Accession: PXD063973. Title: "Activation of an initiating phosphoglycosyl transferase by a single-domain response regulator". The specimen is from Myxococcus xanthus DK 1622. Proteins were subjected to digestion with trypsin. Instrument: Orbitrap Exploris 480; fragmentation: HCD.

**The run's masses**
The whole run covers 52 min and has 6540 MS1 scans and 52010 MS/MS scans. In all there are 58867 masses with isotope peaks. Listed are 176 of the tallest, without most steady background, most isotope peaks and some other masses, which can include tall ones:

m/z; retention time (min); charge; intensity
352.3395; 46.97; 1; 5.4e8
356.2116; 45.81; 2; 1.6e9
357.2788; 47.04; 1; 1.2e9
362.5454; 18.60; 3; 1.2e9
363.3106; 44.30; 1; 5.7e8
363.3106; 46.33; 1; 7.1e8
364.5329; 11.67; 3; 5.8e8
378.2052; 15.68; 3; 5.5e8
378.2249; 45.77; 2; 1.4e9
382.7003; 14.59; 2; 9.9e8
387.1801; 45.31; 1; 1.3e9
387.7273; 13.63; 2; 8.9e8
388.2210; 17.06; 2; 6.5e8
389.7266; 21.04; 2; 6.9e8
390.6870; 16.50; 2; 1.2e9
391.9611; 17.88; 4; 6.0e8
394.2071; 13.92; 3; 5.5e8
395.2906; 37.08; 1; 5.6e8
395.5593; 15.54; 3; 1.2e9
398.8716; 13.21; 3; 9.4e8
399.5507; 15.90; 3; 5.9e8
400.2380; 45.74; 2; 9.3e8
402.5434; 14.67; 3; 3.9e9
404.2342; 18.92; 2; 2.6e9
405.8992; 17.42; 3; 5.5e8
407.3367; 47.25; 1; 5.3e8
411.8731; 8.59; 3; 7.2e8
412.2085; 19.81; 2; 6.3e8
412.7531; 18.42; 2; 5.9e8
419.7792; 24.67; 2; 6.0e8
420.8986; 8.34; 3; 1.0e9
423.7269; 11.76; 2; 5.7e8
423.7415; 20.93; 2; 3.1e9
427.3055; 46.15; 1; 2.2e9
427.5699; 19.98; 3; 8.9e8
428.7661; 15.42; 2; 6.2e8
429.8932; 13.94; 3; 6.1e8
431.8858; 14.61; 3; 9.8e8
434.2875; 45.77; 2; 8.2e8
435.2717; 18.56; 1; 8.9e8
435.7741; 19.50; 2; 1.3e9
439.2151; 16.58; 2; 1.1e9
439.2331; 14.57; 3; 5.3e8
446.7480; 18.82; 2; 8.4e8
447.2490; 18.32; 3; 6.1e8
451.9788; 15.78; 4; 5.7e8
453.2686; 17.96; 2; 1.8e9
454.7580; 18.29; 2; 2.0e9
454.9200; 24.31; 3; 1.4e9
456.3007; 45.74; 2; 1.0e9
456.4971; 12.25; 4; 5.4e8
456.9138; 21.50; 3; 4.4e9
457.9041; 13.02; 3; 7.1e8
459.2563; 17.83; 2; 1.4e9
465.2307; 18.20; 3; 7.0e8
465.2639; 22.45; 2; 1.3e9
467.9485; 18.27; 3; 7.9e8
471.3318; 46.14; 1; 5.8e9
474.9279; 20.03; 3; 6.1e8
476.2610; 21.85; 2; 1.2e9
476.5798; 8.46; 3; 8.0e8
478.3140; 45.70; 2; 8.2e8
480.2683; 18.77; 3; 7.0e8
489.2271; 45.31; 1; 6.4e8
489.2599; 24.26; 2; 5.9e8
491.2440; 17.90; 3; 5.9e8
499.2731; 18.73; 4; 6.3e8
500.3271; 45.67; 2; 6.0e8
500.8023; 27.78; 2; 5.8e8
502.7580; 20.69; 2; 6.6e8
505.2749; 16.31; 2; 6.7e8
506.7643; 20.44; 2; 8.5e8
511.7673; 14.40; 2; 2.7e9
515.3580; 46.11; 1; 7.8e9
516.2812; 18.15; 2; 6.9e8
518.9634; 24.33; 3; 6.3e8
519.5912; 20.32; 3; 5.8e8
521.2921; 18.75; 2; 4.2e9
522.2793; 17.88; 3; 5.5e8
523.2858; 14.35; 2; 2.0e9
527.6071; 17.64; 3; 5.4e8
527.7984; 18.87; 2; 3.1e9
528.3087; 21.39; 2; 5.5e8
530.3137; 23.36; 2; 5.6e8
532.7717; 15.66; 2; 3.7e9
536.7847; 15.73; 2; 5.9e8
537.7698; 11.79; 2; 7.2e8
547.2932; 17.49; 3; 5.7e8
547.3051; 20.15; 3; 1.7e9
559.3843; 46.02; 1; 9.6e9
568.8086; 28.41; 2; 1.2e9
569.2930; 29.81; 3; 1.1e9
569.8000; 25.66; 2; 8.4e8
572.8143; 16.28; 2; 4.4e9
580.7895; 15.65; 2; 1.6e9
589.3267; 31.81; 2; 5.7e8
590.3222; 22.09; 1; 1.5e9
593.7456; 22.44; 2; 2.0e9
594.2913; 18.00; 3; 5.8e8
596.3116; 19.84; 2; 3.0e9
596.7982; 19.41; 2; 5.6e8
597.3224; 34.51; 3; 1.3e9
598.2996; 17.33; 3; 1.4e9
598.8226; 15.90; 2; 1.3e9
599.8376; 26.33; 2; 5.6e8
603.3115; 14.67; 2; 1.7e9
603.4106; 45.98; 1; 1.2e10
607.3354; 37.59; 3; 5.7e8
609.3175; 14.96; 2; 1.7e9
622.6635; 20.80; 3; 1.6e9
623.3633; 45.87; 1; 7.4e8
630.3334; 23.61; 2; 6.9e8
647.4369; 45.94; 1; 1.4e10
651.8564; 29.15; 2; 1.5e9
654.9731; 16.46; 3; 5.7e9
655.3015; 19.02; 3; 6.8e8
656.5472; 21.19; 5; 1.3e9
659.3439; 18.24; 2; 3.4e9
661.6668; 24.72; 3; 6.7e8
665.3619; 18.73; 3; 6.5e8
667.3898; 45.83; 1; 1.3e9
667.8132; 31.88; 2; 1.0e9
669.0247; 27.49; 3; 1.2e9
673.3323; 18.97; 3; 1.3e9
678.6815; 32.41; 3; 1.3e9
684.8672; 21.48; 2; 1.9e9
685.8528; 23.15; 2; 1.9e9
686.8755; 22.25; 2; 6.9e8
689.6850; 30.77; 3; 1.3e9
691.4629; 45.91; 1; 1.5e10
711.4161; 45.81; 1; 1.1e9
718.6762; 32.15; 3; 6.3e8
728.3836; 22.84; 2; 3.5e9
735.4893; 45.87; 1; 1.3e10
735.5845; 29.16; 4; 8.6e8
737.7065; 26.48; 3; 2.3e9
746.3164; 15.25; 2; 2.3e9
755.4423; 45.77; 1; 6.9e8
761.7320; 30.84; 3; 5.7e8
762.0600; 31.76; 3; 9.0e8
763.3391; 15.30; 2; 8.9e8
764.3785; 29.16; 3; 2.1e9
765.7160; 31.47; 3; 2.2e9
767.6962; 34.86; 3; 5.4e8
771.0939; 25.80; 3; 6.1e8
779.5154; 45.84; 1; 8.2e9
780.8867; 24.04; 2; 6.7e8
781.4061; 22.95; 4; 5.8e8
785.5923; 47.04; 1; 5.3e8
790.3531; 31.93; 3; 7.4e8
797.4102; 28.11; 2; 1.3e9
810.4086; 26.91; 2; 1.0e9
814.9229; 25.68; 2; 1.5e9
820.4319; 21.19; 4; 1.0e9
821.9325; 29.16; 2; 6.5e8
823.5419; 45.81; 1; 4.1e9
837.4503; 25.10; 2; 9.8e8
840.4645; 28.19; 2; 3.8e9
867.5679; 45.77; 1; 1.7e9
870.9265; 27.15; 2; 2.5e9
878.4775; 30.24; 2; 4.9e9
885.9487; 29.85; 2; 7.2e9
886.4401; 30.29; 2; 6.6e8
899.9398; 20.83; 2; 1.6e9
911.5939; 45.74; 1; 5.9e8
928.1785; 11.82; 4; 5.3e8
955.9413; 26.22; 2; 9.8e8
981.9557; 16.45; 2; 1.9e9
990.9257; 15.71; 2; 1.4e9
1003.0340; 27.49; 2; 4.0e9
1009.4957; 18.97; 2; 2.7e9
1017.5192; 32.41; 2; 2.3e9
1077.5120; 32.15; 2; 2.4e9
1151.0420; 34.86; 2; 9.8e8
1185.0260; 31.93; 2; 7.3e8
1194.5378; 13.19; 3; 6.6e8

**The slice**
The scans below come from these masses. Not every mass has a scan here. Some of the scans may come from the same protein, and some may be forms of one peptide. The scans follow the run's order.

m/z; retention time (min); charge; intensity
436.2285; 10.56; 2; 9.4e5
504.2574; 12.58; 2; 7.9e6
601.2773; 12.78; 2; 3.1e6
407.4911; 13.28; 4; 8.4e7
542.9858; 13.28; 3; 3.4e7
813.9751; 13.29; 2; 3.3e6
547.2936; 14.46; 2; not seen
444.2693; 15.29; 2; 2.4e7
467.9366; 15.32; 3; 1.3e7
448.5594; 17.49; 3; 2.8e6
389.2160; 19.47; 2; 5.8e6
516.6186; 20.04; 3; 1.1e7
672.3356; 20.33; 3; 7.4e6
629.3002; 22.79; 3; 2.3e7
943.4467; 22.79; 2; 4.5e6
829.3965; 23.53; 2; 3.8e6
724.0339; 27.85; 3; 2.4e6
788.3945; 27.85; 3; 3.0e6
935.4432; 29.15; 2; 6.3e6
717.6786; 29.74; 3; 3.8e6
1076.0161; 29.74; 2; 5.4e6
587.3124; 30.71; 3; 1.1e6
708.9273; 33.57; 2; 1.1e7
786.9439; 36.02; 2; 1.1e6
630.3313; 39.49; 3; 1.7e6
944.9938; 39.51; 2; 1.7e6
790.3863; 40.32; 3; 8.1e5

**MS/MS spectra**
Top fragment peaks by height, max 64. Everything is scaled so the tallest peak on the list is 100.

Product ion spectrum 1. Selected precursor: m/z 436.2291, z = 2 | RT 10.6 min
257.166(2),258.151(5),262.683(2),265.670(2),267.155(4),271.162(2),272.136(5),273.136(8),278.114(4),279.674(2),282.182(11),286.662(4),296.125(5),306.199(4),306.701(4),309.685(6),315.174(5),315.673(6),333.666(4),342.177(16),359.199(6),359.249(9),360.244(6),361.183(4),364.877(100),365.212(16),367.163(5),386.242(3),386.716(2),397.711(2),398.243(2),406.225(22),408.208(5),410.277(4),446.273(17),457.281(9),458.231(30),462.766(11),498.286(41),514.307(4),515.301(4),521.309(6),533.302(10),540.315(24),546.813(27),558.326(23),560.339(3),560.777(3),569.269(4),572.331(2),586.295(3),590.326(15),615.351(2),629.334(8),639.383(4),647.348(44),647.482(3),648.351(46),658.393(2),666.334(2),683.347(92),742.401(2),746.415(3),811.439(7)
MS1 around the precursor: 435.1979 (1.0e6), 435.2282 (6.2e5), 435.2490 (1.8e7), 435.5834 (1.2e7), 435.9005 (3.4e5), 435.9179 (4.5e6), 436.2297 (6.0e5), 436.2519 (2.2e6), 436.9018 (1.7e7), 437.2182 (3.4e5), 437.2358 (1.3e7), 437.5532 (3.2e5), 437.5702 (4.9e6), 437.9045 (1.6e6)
Shortlist: none found

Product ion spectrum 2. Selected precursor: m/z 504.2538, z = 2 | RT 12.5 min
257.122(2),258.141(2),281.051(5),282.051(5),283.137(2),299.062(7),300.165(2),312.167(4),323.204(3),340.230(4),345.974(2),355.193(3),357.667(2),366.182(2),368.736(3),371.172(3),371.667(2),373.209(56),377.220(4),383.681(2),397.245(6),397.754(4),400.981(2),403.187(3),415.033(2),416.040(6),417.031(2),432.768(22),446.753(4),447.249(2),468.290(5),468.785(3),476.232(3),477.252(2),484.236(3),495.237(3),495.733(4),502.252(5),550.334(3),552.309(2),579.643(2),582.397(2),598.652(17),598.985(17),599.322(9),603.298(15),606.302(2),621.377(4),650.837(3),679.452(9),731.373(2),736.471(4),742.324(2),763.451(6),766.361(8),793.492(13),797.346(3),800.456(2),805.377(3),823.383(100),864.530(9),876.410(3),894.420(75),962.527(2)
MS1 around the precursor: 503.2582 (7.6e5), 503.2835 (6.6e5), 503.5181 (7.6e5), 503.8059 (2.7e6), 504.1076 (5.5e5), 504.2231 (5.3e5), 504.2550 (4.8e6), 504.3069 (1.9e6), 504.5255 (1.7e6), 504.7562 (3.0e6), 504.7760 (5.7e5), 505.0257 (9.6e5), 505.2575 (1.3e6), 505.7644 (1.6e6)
Shortlist: {"IAGYTEPEK": "confident"}
Protein: Lon protease 1 (lon1, P36773)
Peak assignments:
* 373.209 = y3
* 383.681 = y6^2+
* 403.187 = y7-H2O^2+
* 484.236 = y4-H2O
* 502.252 = y4
* 603.298 = y5
* 766.361 = y6
* 805.377 = y7-H2O
* 823.383 = y7
* 876.410 = y8-H2O
* 894.420 = y8
Looks chimeric with: AAAGGPPKLPK [z=2] - y5 582.397, y6 679.452, y7 736.471, b9 763.451, y8 793.492, y9 864.530

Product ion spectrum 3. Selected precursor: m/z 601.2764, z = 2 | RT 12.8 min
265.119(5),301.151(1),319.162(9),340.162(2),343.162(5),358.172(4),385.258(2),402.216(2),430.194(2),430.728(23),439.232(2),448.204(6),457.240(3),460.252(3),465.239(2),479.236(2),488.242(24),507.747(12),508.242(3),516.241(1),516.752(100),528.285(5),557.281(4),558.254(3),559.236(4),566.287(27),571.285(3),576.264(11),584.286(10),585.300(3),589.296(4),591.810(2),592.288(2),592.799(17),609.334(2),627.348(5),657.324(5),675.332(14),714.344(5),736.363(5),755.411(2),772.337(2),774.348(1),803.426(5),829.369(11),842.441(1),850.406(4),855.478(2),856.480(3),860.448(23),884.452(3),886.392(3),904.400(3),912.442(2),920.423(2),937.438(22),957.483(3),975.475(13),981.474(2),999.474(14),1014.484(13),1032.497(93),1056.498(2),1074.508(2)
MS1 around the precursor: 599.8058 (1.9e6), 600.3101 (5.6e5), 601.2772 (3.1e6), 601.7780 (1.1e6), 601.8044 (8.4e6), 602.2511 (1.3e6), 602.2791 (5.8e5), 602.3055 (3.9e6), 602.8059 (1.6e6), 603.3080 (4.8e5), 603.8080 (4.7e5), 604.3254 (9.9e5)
Shortlist: {"TYSNFENQAK": "fairly confident"}
Protein: Transcription termination/antitermination protein NusG (nusG, Q1D7U8)
Peak assignments:
* 265.119 = b2
* 460.252 = y4
* 571.285 = y5-H2O
* 589.296 = y5
* 736.363 = y6
* 850.406 = y7
* 937.438 = y8

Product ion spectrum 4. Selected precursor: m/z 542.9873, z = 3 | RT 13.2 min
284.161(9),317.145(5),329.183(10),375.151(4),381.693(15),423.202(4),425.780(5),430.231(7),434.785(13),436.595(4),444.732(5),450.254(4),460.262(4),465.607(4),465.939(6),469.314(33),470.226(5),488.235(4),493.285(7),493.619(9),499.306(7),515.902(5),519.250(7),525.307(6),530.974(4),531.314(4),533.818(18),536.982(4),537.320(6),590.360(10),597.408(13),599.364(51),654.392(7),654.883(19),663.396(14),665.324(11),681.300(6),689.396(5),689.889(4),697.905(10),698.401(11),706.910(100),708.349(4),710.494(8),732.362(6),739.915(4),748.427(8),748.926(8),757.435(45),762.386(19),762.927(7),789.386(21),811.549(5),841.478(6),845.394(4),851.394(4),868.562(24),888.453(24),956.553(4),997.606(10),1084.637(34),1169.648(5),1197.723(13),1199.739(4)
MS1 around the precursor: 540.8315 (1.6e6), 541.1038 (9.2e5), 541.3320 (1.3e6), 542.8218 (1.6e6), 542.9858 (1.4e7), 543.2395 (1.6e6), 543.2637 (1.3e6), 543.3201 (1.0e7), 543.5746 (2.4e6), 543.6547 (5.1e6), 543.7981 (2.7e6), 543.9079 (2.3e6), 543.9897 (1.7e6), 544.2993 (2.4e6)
Shortlist: {"LTSQISEGTLKPKPK": "confident"}
Protein: Transcription termination/antitermination protein NusG (nusG, Q1D7U8)
Peak assignments:
* 284.161 = b3-H2O
* 317.145 = TSQ internal
* 329.183 = SQI internal
* 375.151 = SEGT internal
* 425.780 = y8-H2O^2+
* 430.231 = b4
* 434.785 = y8^2+
* 469.314 = y4
* 499.306 = y9^2+
* 525.307 = b5-H2O
* 533.818 = y10-H2O^2+
* 536.982 = p-H2O^3+
* 537.320 = p-H2O^3+ 13C
* 590.360 = y11-H2O^2+
* 597.408 = y5
* 599.364 = y11^2+
* 654.392 = y12-H2O^2+
* 654.883 = y12-NH3^2+
* 663.396 = y12^2+
* 697.905 = y13-H2O^2+
* 698.401 = y13-NH3^2+
* 706.910 = y13^2+
* 710.494 = y6
* 748.427 = y14-H2O^2+
* 748.926 = y14-NH3^2+
* 757.435 = y14^2+
* 811.549 = y7
* 868.562 = y8
* 997.606 = y9
* 1084.637 = y10
* 1197.723 = y11

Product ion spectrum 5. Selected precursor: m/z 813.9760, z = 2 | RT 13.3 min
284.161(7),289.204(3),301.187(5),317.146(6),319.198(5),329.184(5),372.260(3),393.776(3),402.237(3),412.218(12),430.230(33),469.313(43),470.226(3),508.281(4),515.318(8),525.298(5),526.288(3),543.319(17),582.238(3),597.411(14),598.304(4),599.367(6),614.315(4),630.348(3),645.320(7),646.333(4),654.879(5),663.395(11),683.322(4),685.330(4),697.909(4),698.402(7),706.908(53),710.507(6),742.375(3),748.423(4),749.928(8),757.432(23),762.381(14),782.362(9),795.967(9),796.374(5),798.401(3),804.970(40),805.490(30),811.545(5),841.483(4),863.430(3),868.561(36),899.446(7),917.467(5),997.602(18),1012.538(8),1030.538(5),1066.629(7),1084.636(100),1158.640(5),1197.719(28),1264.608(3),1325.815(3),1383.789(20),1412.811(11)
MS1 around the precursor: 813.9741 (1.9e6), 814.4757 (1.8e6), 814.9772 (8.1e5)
The same neutral mass as scan 4, at another charge and at about the same time. Recurring here: that scan's y8, y9, y10, y11, y11^2+, y12^2+, y13^2+ and y14^2+.
Shortlist: {"LTSQISEGTLKPKPK": "confident"}
Protein: Transcription termination/antitermination protein NusG (nusG, Q1D7U8)
Peak assignments:
* 284.161 = b3-H2O
* 317.146 = TSQ internal
* 329.184 = SQI internal
* 372.260 = y3
* 402.237 = a4
* 412.218 = b4-H2O
* 430.230 = b4
* 469.313 = y4
* 515.318 = a5
* 525.298 = b5-H2O
* 526.288 = b5-NH3
* 543.319 = b5
* 597.411 = y5
* 599.367 = y11^2+
* 630.348 = b6
* 654.879 = y12-NH3^2+
* 663.395 = y12^2+
* 697.909 = y13-H2O^2+
* 698.402 = y13-NH3^2+
* 706.908 = y13^2+
* 748.423 = y14-H2O^2+
* 757.432 = y14^2+
* 798.401 = b8-H2O
* 804.970 = p-H2O^2+
* 811.545 = y7
* 868.561 = y8
* 899.446 = b9-H2O
* 917.467 = b9
* 997.602 = y9
* 1012.538 = b10-H2O
* 1030.538 = b10
* 1066.629 = y10-H2O
* 1084.636 = y10
* 1158.640 = b11
* 1197.719 = y11
* 1383.789 = b13
* 1412.811 = y13

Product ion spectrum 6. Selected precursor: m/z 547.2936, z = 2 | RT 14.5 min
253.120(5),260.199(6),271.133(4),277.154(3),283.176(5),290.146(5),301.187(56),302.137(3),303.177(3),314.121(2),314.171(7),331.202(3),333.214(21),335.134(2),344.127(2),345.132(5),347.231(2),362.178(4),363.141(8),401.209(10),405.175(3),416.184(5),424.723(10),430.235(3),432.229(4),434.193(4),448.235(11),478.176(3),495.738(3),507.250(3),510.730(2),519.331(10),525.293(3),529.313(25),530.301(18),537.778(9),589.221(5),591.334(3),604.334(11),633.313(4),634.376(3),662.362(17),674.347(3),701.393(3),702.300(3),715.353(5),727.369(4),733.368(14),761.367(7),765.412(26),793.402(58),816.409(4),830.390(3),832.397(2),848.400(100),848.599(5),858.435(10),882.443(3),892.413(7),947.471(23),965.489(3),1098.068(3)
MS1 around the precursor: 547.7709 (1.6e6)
Shortlist: {"RTYIGAMPGK": "fairly confident"}
Protein: Lon protease 1 (lon1, P36773)
Peak assignments:
* 283.176 = y3-H2O
* 301.187 = y3
* 432.229 = y4
* 591.334 = b5
* 662.362 = b6
* 765.412 = a7
* 793.402 = b7
* 947.471 = b9

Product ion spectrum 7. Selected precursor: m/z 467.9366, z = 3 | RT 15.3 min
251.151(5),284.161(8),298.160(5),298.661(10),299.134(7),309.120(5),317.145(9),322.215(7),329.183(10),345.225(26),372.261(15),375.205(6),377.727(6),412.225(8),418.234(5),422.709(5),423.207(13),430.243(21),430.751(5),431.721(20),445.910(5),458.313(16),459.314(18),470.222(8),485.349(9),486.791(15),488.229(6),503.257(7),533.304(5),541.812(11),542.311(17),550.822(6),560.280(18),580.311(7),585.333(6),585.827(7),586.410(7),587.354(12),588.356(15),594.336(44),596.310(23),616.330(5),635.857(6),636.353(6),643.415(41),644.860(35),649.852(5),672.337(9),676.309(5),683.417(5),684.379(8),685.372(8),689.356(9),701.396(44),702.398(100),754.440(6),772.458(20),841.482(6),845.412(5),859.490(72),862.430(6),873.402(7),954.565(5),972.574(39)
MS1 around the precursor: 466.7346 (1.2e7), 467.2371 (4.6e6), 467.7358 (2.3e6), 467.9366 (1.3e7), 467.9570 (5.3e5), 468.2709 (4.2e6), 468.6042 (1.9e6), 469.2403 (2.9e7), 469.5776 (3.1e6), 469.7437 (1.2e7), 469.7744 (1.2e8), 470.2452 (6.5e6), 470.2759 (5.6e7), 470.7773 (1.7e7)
Relative to scan 5, the neutral mass is about 225.15 Da lighter. Shared peaks include that scan's y3. Shifted by that mass, divided by the ion's charge: scan 5's y8 to 643.415 (y6 here), y9 to 772.458 (y7 here), y10 to 859.490 (y8 here), y11 to 972.574 (y9 here), y11^2+ to 486.791 (y9^2+ here).
Shortlist: {"LTSQISEGTLKPK": "confident"}
Protein: Transcription termination/antitermination protein NusG (nusG, Q1D7U8)
Peak assignments:
* 284.161 = b3-H2O
* 299.134 = TSQ-H2O internal
* 317.145 = TSQ internal
* 322.215 = y6^2+
* 329.183 = SQI internal
* 372.261 = y3
* 377.727 = y7-H2O^2+
* 412.225 = b4-H2O
* 430.243 = y12^3+
* 485.349 = y4
* 486.791 = y9^2+
* 541.812 = y10-H2O^2+
* 542.311 = y10-NH3^2+
* 550.822 = y10^2+
* 585.333 = y11-H2O^2+
* 585.827 = y11-NH3^2+
* 594.336 = y11^2+
* 635.857 = y12-H2O^2+
* 636.353 = y12-NH3^2+
* 643.415 = y6
* 644.860 = y12^2+
* 754.440 = y7-H2O
* 772.458 = y7
* 841.482 = y8-H2O
* 859.490 = y8
* 954.565 = y9-H2O
* 972.574 = y9

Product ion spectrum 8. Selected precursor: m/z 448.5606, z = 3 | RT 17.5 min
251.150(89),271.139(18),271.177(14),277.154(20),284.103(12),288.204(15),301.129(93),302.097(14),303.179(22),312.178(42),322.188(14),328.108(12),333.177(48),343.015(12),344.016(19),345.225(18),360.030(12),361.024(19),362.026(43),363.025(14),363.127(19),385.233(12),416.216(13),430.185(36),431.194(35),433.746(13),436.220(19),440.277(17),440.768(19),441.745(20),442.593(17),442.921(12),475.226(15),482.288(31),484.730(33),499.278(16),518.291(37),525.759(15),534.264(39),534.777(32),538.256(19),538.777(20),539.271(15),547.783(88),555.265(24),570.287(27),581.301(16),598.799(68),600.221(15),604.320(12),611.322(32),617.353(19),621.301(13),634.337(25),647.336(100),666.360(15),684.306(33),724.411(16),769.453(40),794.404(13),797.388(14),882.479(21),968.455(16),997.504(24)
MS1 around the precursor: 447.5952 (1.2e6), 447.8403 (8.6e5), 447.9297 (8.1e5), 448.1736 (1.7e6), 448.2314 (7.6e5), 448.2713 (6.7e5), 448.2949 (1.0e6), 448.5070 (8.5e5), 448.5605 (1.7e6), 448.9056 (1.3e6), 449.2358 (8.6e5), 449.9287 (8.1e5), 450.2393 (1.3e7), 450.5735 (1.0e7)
Shortlist: {"YLVGNLEQDHR": "fairly confident"}
Protein: Hydrolase, alpha/beta fold family (MXAN_3972, Q1D5C1)
Peak assignments:
* 277.154 = b2
* 312.178 = y2
* 484.730 = y8^2+
* 534.264 = y9^2+
* 555.265 = y4
* 684.306 = y5
* 797.388 = y6
* 968.455 = y8
Looks chimeric with: HLPDGTLEHLGR [z=3] - b2 251.150, y3 345.225, y5 611.322, b6 621.301, y6 724.411, y8 882.479, y9 997.504

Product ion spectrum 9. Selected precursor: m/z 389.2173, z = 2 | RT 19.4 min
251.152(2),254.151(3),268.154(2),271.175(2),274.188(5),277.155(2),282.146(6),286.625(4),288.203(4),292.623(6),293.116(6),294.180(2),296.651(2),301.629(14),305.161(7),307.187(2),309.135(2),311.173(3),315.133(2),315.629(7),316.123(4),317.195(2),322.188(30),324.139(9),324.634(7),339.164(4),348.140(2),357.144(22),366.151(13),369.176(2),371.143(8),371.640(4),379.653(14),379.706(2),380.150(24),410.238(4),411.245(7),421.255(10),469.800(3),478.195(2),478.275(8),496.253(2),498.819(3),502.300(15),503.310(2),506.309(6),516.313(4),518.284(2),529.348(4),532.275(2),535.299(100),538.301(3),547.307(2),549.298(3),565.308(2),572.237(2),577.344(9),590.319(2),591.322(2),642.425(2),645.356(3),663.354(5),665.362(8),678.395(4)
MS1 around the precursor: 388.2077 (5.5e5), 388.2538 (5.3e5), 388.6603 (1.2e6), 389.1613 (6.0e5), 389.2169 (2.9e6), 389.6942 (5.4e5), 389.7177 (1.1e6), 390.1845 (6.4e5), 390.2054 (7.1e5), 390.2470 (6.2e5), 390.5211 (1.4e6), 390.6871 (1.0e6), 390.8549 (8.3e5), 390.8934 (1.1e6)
Shortlist: {"EIGGVFR": "leaning"}
Protein: Lon protease 1 (lon1, P36773), if the peptide is right
Peak assignments:
* 268.154 = y5^2+
* 282.146 = b3-H2O
* 305.161 = y2-NH3
* 322.188 = y2
* 339.164 = b4-H2O
* 421.255 = y3
* 478.275 = y4
* 535.299 = y5

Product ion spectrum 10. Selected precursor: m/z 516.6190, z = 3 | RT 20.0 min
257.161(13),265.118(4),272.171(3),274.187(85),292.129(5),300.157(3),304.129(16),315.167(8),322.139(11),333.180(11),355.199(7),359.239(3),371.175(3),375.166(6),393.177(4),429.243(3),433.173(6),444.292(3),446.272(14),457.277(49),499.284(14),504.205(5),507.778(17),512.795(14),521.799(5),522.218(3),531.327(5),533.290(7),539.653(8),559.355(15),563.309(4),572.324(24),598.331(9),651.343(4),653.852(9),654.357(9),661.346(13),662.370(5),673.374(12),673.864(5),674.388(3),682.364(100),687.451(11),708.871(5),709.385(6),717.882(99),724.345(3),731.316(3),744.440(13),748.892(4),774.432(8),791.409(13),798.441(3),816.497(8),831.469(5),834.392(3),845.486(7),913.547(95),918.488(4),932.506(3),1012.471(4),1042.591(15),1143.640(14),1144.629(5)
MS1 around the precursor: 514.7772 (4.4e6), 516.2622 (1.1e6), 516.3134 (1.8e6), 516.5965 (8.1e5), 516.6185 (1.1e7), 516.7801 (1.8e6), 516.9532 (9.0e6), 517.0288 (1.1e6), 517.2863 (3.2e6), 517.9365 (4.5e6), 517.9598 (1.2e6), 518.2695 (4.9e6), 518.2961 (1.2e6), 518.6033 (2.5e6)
Relative to scan 2, this peptide measures about 540.34 Da heavier. Shifted by that mass, divided by the ion's charge: that scan's y3 to 913.547 (y8 here), y4 to 1042.591 (y9 here), y5 to 1143.640 (y10 here), y6^2+ to 653.852 (y11^2+ here).
Shortlist: {"IAGYTEPEKLSIAR": "confident"}
Protein: Lon protease 1 (lon1, P36773)
Peak assignments:
* 265.118 = YT internal
* 292.129 = AGY internal
* 304.129 = GYT-H2O internal
* 322.139 = GYT internal
* 355.199 = PEK internal
* 359.239 = y3
* 393.177 = AGYT internal
* 429.243 = y4-NH3
* 446.272 = y4
* 457.277 = y8^2+
* 512.795 = y9-H2O^2+
* 521.799 = y9^2+
* 559.355 = y5
* 572.324 = y10^2+
* 653.852 = y11^2+
* 654.357 = y11^2+ 13C
* 682.364 = y12^2+
* 687.451 = y6
* 708.871 = y13-H2O^2+
* 717.882 = y13^2+
* 816.497 = y7
* 913.547 = y8
* 1042.591 = y9
* 1143.640 = y10

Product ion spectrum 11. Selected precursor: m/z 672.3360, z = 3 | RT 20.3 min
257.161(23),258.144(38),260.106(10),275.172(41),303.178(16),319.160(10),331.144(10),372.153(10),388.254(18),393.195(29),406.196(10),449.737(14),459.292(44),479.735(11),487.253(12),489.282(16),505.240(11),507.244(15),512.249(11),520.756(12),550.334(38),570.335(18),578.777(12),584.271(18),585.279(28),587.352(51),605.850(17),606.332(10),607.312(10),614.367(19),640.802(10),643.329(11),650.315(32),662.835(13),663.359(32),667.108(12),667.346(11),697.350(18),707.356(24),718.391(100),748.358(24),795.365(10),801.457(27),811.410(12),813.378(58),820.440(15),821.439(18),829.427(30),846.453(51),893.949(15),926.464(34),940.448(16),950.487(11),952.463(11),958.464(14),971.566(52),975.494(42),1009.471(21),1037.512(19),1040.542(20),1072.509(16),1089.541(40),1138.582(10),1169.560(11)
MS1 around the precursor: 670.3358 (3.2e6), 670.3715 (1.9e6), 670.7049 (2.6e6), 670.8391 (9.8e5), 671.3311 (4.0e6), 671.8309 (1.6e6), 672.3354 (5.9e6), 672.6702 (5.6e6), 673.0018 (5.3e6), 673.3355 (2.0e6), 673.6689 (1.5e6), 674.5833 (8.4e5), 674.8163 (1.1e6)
Shortlist: {"TQKEYYLNEQMQAIQK": "confident"}
Protein: Lon protease 1 (lon1, P36773)
Peak assignments:
* 257.161 = y2-H2O
* 258.144 = y2-NH3
* 260.106 = QM internal
* 275.172 = y2
* 331.144 = MQA internal
* 372.153 = NEQ internal
* 388.254 = y3
* 459.292 = y4
* 479.735 = y8-NH3^2+
* 487.253 = b4
* 512.249 = b8-NH3^2+
* 520.756 = b8^2+
* 584.271 = KEYY internal
* 585.279 = b9^2+
* 587.352 = y5
* 640.802 = b10-NH3^2+
* 650.315 = b5
* 718.391 = y6
* 795.365 = b6-H2O
* 813.378 = b6
* 829.427 = y7-NH3
* 846.453 = y7
* 926.464 = b7
* 958.464 = y8-NH3
* 975.494 = y8
* 1072.509 = y9-NH3
* 1089.541 = y9
* 1169.560 = b9

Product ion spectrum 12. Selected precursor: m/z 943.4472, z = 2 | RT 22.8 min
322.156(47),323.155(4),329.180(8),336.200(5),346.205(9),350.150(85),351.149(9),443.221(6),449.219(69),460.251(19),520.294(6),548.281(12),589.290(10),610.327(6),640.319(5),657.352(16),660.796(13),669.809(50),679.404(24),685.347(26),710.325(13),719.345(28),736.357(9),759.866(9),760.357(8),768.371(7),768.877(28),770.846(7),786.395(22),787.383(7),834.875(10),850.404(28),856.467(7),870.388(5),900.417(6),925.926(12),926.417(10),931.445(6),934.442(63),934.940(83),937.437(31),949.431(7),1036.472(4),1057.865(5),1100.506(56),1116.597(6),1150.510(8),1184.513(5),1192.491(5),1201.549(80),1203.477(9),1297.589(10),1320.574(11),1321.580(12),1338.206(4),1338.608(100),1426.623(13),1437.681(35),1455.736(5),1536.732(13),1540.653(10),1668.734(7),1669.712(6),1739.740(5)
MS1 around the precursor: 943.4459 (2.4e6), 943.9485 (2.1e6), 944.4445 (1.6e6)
Relative to scan 3, this peptide measures about 684.34 Da heavier. Shared peaks include that scan's y4, y5, y6, y7 and y8.
Shortlist: {"WYVVHTYSNFENQAK": "confident"}
Protein: Transcription termination/antitermination protein NusG (nusG, Q1D7U8)
Peak assignments:
* 322.156 = a2
* 329.180 = y3-NH3
* 336.200 = VVH internal
* 346.205 = y3
* 350.150 = b2
* 443.221 = y4-NH3
* 449.219 = b3
* 460.251 = y4
* 520.294 = a4
* 548.281 = b4
* 589.290 = y5
* 657.352 = a5
* 660.796 = y11-H2O^2+
* 669.809 = y11^2+
* 685.347 = b5
* 710.325 = y12-H2O^2+
* 719.345 = y12^2+
* 736.357 = y6
* 759.866 = y13-H2O^2+
* 760.357 = y13-NH3^2+
* 768.371 = b6-H2O
* 768.877 = y13^2+
* 770.846 = b12^2+
* 786.395 = b6
* 834.875 = b13^2+
* 850.404 = y7
* 870.388 = b14^2+
* 931.445 = b7-H2O
* 934.442 = p-H2O^2+
* 934.940 = p-NH3^2+
* 937.437 = y8
* 1036.472 = b8
* 1100.506 = y9
* 1150.510 = b9
* 1184.513 = y10-NH3
* 1201.549 = y10
* 1297.589 = b10
* 1320.574 = y11-H2O
* 1321.580 = y11-NH3
* 1338.608 = y11
* 1426.623 = b11
* 1437.681 = y12
* 1536.732 = y13
* 1668.734 = b13

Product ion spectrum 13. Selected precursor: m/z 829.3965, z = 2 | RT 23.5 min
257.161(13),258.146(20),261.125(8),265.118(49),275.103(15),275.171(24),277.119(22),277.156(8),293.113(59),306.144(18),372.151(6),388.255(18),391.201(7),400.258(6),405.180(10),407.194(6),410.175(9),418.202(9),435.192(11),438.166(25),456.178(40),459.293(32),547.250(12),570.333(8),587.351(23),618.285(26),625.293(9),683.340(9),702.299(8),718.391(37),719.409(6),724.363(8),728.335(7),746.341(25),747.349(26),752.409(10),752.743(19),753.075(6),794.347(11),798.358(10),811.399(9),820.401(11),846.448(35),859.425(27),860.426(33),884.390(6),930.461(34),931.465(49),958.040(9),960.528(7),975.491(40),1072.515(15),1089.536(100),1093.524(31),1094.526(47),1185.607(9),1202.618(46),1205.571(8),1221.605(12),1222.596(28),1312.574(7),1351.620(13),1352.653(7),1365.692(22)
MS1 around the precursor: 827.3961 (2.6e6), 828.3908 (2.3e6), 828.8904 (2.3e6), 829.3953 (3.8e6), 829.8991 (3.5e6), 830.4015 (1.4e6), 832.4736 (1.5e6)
Against scan 11, the neutral mass is about 357.21 Da lighter. Shared peaks include that scan's y2, y3, y4, y5, y6, y7, y8 and y9. Moved by the same mass: scan 11's b5 to 293.113 (b2 here), b6 to 456.178 (b3 here).
Shortlist: {"EYYLNEQMQAIQK": "confident"}
Protein: Lon protease 1 (lon1, P36773)
Peak assignments:
* 257.161 = y2-H2O
* 258.146 = y2-NH3
* 265.118 = a2
* 275.103 = b2-H2O
* 275.171 = y2
* 277.156 = YL internal
* 293.113 = b2
* 372.151 = NEQ internal
* 388.255 = y3
* 438.166 = b3-H2O
* 456.178 = b3
* 459.293 = y4
* 587.351 = y5
* 683.340 = y11^2+
* 718.391 = y6
* 820.401 = p-H2O^2+
* 846.448 = y7
* 975.491 = y8
* 1072.515 = y9-NH3
* 1089.536 = y9
* 1202.618 = y10
* 1365.692 = y11

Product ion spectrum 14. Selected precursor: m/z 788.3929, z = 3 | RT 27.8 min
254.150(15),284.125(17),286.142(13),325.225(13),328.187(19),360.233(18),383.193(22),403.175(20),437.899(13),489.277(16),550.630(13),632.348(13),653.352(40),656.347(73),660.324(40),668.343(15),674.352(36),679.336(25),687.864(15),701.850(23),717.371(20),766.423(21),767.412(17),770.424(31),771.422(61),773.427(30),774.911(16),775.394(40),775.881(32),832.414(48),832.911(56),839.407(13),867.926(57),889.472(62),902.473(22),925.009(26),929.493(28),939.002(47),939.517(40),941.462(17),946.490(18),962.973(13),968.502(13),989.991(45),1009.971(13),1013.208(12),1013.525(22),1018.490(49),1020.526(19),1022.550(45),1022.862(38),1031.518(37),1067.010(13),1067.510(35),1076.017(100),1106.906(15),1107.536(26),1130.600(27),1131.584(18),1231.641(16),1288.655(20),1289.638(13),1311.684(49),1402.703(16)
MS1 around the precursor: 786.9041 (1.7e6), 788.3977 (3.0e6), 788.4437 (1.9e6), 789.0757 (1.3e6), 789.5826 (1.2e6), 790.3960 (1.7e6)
Shortlist: {"VIDGPFANFNGTVEEVNAEKGR": "confident"}
Protein: Transcription termination/antitermination protein NusG (nusG, Q1D7U8)
Peak assignments:
* 286.142 = IDG internal
* 328.187 = b3
* 360.233 = y3
* 383.193 = IDGP internal
* 489.277 = y4
* 656.347 = y6-H2O
* 674.352 = y6
* 679.336 = y19^3+
* 701.850 = y13^2+
* 773.427 = y7
* 775.394 = y14^2+
* 832.414 = y15^2+
* 832.911 = y15^2+ 13C
* 867.926 = y16^2+
* 902.473 = y8
* 941.462 = y17^2+
* 989.991 = y18^2+
* 1009.971 = y19-NH3^2+
* 1018.490 = y19^2+
* 1031.518 = y9
* 1067.010 = y20-H2O^2+
* 1067.510 = y20-NH3^2+
* 1076.017 = y20^2+
* 1130.600 = y10
* 1231.641 = y11
* 1288.655 = y12
* 1402.703 = y13

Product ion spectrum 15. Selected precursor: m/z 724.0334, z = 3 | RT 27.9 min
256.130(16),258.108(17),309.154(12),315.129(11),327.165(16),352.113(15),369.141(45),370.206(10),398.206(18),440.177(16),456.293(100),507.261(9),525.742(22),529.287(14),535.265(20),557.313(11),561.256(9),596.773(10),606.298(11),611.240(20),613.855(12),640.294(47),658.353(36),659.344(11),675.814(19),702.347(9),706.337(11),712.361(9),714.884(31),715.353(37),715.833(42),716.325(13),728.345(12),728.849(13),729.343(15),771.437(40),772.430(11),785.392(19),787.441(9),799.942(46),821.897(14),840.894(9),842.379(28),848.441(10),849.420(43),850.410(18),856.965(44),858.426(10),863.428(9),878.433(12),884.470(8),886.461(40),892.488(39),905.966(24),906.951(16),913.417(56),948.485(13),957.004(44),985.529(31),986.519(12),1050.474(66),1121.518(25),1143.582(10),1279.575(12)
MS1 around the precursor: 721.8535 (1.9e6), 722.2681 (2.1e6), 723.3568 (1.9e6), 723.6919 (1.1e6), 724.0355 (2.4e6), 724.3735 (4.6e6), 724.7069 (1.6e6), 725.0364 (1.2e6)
Shortlist: {"EQEANGLSDLKVDISDPALR": "fairly confident"}
Protein: Lon protease 1 (lon1, P36773)
Peak assignments:
* 258.108 = b2
* 315.129 = EAN internal
* 369.141 = b3-H2O
* 440.177 = b4-H2O
* 456.293 = y4
* 557.313 = y10^2+
* 611.240 = b6-H2O
* 613.855 = y11^2+
* 658.353 = y6
* 714.884 = y13^2+
* 771.437 = y7
* 799.942 = y15^2+
* 848.441 = y16-NH3^2+
* 856.965 = y16^2+
* 886.461 = y8
* 892.488 = y17^2+
* 948.485 = y18-NH3^2+
* 957.004 = y18^2+
* 985.529 = y9

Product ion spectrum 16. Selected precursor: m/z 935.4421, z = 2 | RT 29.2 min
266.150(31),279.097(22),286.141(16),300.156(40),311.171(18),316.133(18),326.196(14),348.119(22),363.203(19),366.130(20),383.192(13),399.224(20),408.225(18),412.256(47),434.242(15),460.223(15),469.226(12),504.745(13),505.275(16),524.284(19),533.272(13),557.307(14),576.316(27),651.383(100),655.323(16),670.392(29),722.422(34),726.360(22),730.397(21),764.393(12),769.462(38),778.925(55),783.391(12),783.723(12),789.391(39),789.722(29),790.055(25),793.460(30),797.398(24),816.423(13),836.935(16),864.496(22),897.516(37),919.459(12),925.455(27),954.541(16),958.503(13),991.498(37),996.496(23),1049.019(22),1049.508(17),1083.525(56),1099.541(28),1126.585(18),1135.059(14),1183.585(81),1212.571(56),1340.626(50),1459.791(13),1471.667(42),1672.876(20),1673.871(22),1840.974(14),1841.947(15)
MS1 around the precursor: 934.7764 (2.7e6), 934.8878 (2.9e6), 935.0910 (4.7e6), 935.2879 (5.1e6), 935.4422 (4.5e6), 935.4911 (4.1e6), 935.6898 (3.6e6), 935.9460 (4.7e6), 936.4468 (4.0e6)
Shortlist: {"LGEVMQESAQAAMSYVR": "confident"}
Protein: Lon protease 1 (lon1, P36773)
Peak assignments:
* 286.141 = GEV internal
* 300.156 = b3
* 399.224 = b4
* 524.284 = y4
* 655.323 = y5
* 726.360 = y6
* 797.398 = y7
* 925.455 = y8
* 996.496 = y9
* 1083.525 = y10
* 1212.571 = y11
* 1340.626 = y12
* 1471.667 = y13

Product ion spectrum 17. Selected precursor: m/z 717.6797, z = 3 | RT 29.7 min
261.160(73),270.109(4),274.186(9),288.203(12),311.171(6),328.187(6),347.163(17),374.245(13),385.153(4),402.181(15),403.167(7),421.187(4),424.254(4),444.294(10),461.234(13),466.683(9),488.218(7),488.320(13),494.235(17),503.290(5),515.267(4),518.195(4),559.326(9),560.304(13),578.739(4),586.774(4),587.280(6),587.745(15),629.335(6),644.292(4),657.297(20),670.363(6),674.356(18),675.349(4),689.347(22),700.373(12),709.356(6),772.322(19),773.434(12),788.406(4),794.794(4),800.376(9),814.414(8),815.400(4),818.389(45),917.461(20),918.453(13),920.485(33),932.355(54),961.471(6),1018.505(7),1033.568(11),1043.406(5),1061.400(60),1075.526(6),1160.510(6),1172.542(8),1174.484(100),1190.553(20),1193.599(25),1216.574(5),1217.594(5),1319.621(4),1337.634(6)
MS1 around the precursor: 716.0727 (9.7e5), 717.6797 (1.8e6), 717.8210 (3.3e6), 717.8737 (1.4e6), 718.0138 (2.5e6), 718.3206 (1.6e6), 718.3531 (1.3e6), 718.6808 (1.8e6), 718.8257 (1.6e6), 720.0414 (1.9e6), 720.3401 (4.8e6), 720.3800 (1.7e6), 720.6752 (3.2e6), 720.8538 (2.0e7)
Shortlist: {"VIDGPFANFN[+0.9840]GTVEEVNAEK": "confident"}
Protein: Transcription termination/antitermination protein NusG (nusG, Q1D7U8)
Peak assignments:
* 270.109 = DGP internal
* 328.187 = b3
* 461.234 = y4
* 560.304 = y5
* 586.774 = y11-H2O^2+
* 629.335 = b6
* 689.347 = y6
* 700.373 = b7
* 800.376 = y7-H2O
* 814.414 = b8
* 818.389 = y7
* 917.461 = y8
* 961.471 = b9
* 1018.505 = y9
* 1075.526 = y10
* 1172.542 = y11-H2O
* 1190.553 = y11
* 1216.574 = b12-H2O
* 1319.621 = y12-H2O
* 1337.634 = y12

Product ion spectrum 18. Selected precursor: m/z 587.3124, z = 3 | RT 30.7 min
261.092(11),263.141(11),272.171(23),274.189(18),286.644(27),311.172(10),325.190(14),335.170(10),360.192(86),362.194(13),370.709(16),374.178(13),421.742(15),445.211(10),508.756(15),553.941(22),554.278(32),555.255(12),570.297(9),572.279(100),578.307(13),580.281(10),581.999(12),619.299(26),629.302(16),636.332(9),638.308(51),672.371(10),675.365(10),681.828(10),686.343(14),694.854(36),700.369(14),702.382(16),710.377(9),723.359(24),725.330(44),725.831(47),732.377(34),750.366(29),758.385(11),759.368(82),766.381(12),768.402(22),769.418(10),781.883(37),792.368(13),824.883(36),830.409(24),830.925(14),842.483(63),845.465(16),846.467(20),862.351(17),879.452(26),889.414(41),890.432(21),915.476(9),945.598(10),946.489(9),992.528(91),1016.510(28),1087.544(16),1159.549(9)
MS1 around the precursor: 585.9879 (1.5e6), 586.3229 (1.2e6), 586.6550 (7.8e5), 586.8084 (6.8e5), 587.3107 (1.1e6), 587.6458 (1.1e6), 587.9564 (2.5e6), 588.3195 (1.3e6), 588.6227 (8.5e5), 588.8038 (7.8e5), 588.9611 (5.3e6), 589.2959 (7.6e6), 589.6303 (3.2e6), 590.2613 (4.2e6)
Shortlist: {"KAGSNNPVFLLDEIDK": "fairly confident"}
Protein: Lon protease 1 (lon1, P36773)
Peak assignments:
* 286.644 = b6^2+
* 311.172 = NPV internal
* 335.170 = b7^2+
* 554.278 = b6-H2O
* 555.255 = b6-NH3
* 572.279 = b6
* 619.299 = y5
* 700.369 = y12-NH3^2+
* 732.377 = y6
* 768.402 = b8
* 845.465 = y7
* 915.476 = b9
* 992.528 = y8

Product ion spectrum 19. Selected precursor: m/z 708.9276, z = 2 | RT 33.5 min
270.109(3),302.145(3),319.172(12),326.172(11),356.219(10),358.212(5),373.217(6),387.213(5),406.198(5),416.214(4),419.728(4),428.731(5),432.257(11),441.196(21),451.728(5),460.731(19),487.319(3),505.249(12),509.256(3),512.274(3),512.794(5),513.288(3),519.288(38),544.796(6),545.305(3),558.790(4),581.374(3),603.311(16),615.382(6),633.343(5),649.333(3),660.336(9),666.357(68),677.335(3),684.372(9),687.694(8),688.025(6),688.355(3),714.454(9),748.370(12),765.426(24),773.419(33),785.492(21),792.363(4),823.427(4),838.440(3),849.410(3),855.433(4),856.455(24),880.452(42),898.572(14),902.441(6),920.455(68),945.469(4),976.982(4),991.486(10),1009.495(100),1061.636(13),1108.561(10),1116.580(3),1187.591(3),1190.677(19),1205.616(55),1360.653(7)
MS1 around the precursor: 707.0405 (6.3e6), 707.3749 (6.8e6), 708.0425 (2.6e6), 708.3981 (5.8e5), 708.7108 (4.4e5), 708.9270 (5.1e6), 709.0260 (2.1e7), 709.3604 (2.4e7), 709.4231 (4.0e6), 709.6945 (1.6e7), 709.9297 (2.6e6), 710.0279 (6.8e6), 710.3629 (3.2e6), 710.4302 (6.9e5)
Shortlist: {"ILEYLAVQQLVK": "confident"}
Protein: Lon protease 1 (lon1, P36773)
Peak assignments:
* 356.219 = b3
* 487.319 = y4
* 519.288 = b4
* 615.382 = y5
* 714.454 = y6
* 785.492 = y7
* 898.572 = y8
* 1061.636 = y9
* 1190.677 = y10

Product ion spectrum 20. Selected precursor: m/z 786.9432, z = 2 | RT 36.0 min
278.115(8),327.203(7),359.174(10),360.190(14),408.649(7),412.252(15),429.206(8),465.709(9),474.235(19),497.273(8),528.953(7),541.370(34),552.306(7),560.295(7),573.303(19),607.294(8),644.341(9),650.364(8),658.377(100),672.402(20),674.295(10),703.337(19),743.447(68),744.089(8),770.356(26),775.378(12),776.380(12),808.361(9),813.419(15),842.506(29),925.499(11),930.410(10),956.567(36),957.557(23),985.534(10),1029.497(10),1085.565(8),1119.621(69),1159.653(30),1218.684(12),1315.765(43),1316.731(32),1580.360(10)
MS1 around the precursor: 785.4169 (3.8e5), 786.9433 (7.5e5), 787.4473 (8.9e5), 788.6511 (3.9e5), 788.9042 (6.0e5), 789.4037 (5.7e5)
Shortlist: {"SGIPVYNVAMPLLAK": "confident"}
Protein: Metallophosphoesterase (MXAN_4882, Q1D2T4)
Peak assignments:
* 278.115 = YN internal
* 360.190 = PVY internal
* 474.235 = PVYN internal
* 541.370 = y5
* 573.303 = PVYNV internal
* 644.341 = PVYNVA internal
* 658.377 = y12^2+
* 672.402 = y6
* 743.447 = y7
* 813.419 = b8-NH3
* 842.506 = y8
* 956.567 = y9
* 1119.621 = y10
* 1218.684 = y11
* 1315.765 = y12

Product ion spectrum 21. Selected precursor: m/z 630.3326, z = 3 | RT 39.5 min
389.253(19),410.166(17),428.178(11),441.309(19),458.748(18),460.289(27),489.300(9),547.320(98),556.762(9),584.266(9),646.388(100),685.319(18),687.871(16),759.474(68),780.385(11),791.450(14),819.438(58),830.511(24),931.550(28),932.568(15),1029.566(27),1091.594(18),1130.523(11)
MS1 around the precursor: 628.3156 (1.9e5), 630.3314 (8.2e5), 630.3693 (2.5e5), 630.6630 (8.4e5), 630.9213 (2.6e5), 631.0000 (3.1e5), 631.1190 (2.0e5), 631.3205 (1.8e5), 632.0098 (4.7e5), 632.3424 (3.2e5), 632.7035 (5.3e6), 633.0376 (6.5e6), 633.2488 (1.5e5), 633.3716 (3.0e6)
Shortlist: {"DGPSAGVTIC[+57.0215]TALVSALTR": "confident"}
Protein: Lon protease 1 (lon1, P36773)
Peak assignments:
* 389.253 = y3
* 410.166 = b5-H2O
* 428.178 = b5
* 460.289 = y4
* 547.320 = y5
* 584.266 = b7
* 646.388 = y6
* 685.319 = b8
* 759.474 = y7
* 780.385 = b9-H2O
* 830.511 = y8
* 931.550 = y9
* 1091.594 = y10
* 1130.523 = b12

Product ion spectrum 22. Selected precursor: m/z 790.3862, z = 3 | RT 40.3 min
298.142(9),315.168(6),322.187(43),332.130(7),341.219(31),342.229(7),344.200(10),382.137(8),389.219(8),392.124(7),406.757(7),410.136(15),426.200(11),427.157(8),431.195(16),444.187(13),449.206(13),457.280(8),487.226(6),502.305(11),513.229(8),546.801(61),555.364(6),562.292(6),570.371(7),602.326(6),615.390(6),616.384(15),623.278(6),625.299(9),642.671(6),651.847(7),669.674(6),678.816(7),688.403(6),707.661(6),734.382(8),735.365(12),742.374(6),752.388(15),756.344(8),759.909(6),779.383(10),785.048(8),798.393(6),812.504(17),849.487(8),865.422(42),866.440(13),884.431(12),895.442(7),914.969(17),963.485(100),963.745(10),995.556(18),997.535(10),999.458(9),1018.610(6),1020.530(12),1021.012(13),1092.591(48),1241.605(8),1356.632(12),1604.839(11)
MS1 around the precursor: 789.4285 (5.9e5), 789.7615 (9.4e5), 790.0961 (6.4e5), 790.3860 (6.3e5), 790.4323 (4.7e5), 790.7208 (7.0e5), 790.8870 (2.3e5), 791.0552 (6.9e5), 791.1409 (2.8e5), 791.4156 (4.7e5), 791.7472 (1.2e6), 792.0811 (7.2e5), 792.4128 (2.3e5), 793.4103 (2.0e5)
Shortlist: {"AGSNNPVFLLDEIDKMSTDFR": "confident"}
Protein: Lon protease 1 (lon1, P36773)
Peak assignments:
* 322.187 = y2
* 344.200 = PVF internal
* 427.157 = b5-NH3
* 444.187 = b5
* 570.371 = PVFLL internal
* 623.278 = b7-NH3
* 625.299 = y5
* 678.816 = y11^2+
* 735.365 = y12^2+
* 756.344 = y6
* 798.393 = b15-H2O^2+
* 865.422 = y14^2+
* 866.440 = y7-H2O
* 884.431 = y7
* 914.969 = y15^2+
* 963.485 = y16^2+
* 995.556 = b10-H2O
* 999.458 = y8
* 1020.530 = y17^2+
* 1241.605 = y10
* 1356.632 = y11
Looks chimeric with: LLGFAIFSPAEQPPDEVLTPPK [z=3] - y3 341.219, b5 502.305, b6 615.390, y15 1604.839

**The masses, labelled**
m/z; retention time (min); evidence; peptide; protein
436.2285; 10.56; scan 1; unassigned; -
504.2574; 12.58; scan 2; IAGYTEPEK; lon1
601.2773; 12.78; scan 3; TYSNFENQAK; nusG
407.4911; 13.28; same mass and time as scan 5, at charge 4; LTSQISEGTLKPKPK; nusG
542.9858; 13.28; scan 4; LTSQISEGTLKPKPK; nusG
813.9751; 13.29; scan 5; LTSQISEGTLKPKPK; nusG
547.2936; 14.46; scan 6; RTYIGAMPGK; lon1
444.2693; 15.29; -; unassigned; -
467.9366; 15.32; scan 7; LTSQISEGTLKPK; nusG
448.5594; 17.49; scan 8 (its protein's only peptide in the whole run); YLVGNLEQDHR; Hydrolase, alpha/beta fold family (Q1D5C1) (rests on one peptide)
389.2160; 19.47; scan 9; EIGGVFR (uncertain); lon1, if the peptide is right
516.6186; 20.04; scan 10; IAGYTEPEKLSIAR; lon1
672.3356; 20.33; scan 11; TQKEYYLNEQMQAIQK; lon1
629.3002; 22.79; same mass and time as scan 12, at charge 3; WYVVHTYSNFENQAK; nusG
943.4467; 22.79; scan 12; WYVVHTYSNFENQAK; nusG
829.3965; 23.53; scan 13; EYYLNEQMQAIQK; lon1
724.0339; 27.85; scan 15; EQEANGLSDLKVDISDPALR; lon1
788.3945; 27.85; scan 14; VIDGPFANFNGTVEEVNAEKGR; nusG
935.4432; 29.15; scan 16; LGEVMQESAQAAMSYVR; lon1
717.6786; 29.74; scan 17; VIDGPFANFN[+0.9840]GTVEEVNAEK; nusG
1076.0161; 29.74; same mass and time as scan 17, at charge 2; VIDGPFANFN[+0.9840]GTVEEVNAEK; nusG
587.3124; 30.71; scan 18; KAGSNNPVFLLDEIDK; lon1
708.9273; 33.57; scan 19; ILEYLAVQQLVK; lon1
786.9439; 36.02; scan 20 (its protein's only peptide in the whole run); SGIPVYNVAMPLLAK; Metallophosphoesterase (Q1D2T4) (rests on one peptide)
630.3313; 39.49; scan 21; DGPSAGVTIC[+57.0215]TALVSALTR; lon1
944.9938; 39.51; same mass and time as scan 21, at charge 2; DGPSAGVTIC[+57.0215]TALVSALTR; lon1
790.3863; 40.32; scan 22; AGSNNPVFLLDEIDKMSTDFR; lon1

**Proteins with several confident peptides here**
- Scans 2, 6, 10, 11, 13, 15, 16, 18, 19, 21 and 22: 11 peptides of Lon protease 1 (lon1, P36773). These scans cover residues 236-251, 346-357, 408-417, 424-445, 503-516, 523-542, 642-658 and 688-706 of its 817 residues. Scan 9 may belong here too.
- Scans 3, 4, 5, 7, 12, 14 and 17: 6 peptides of Transcription termination/antitermination protein NusG (nusG, Q1D7U8). These scans cover residues 5-19, 108-122 and 133-154 of its 180 residues.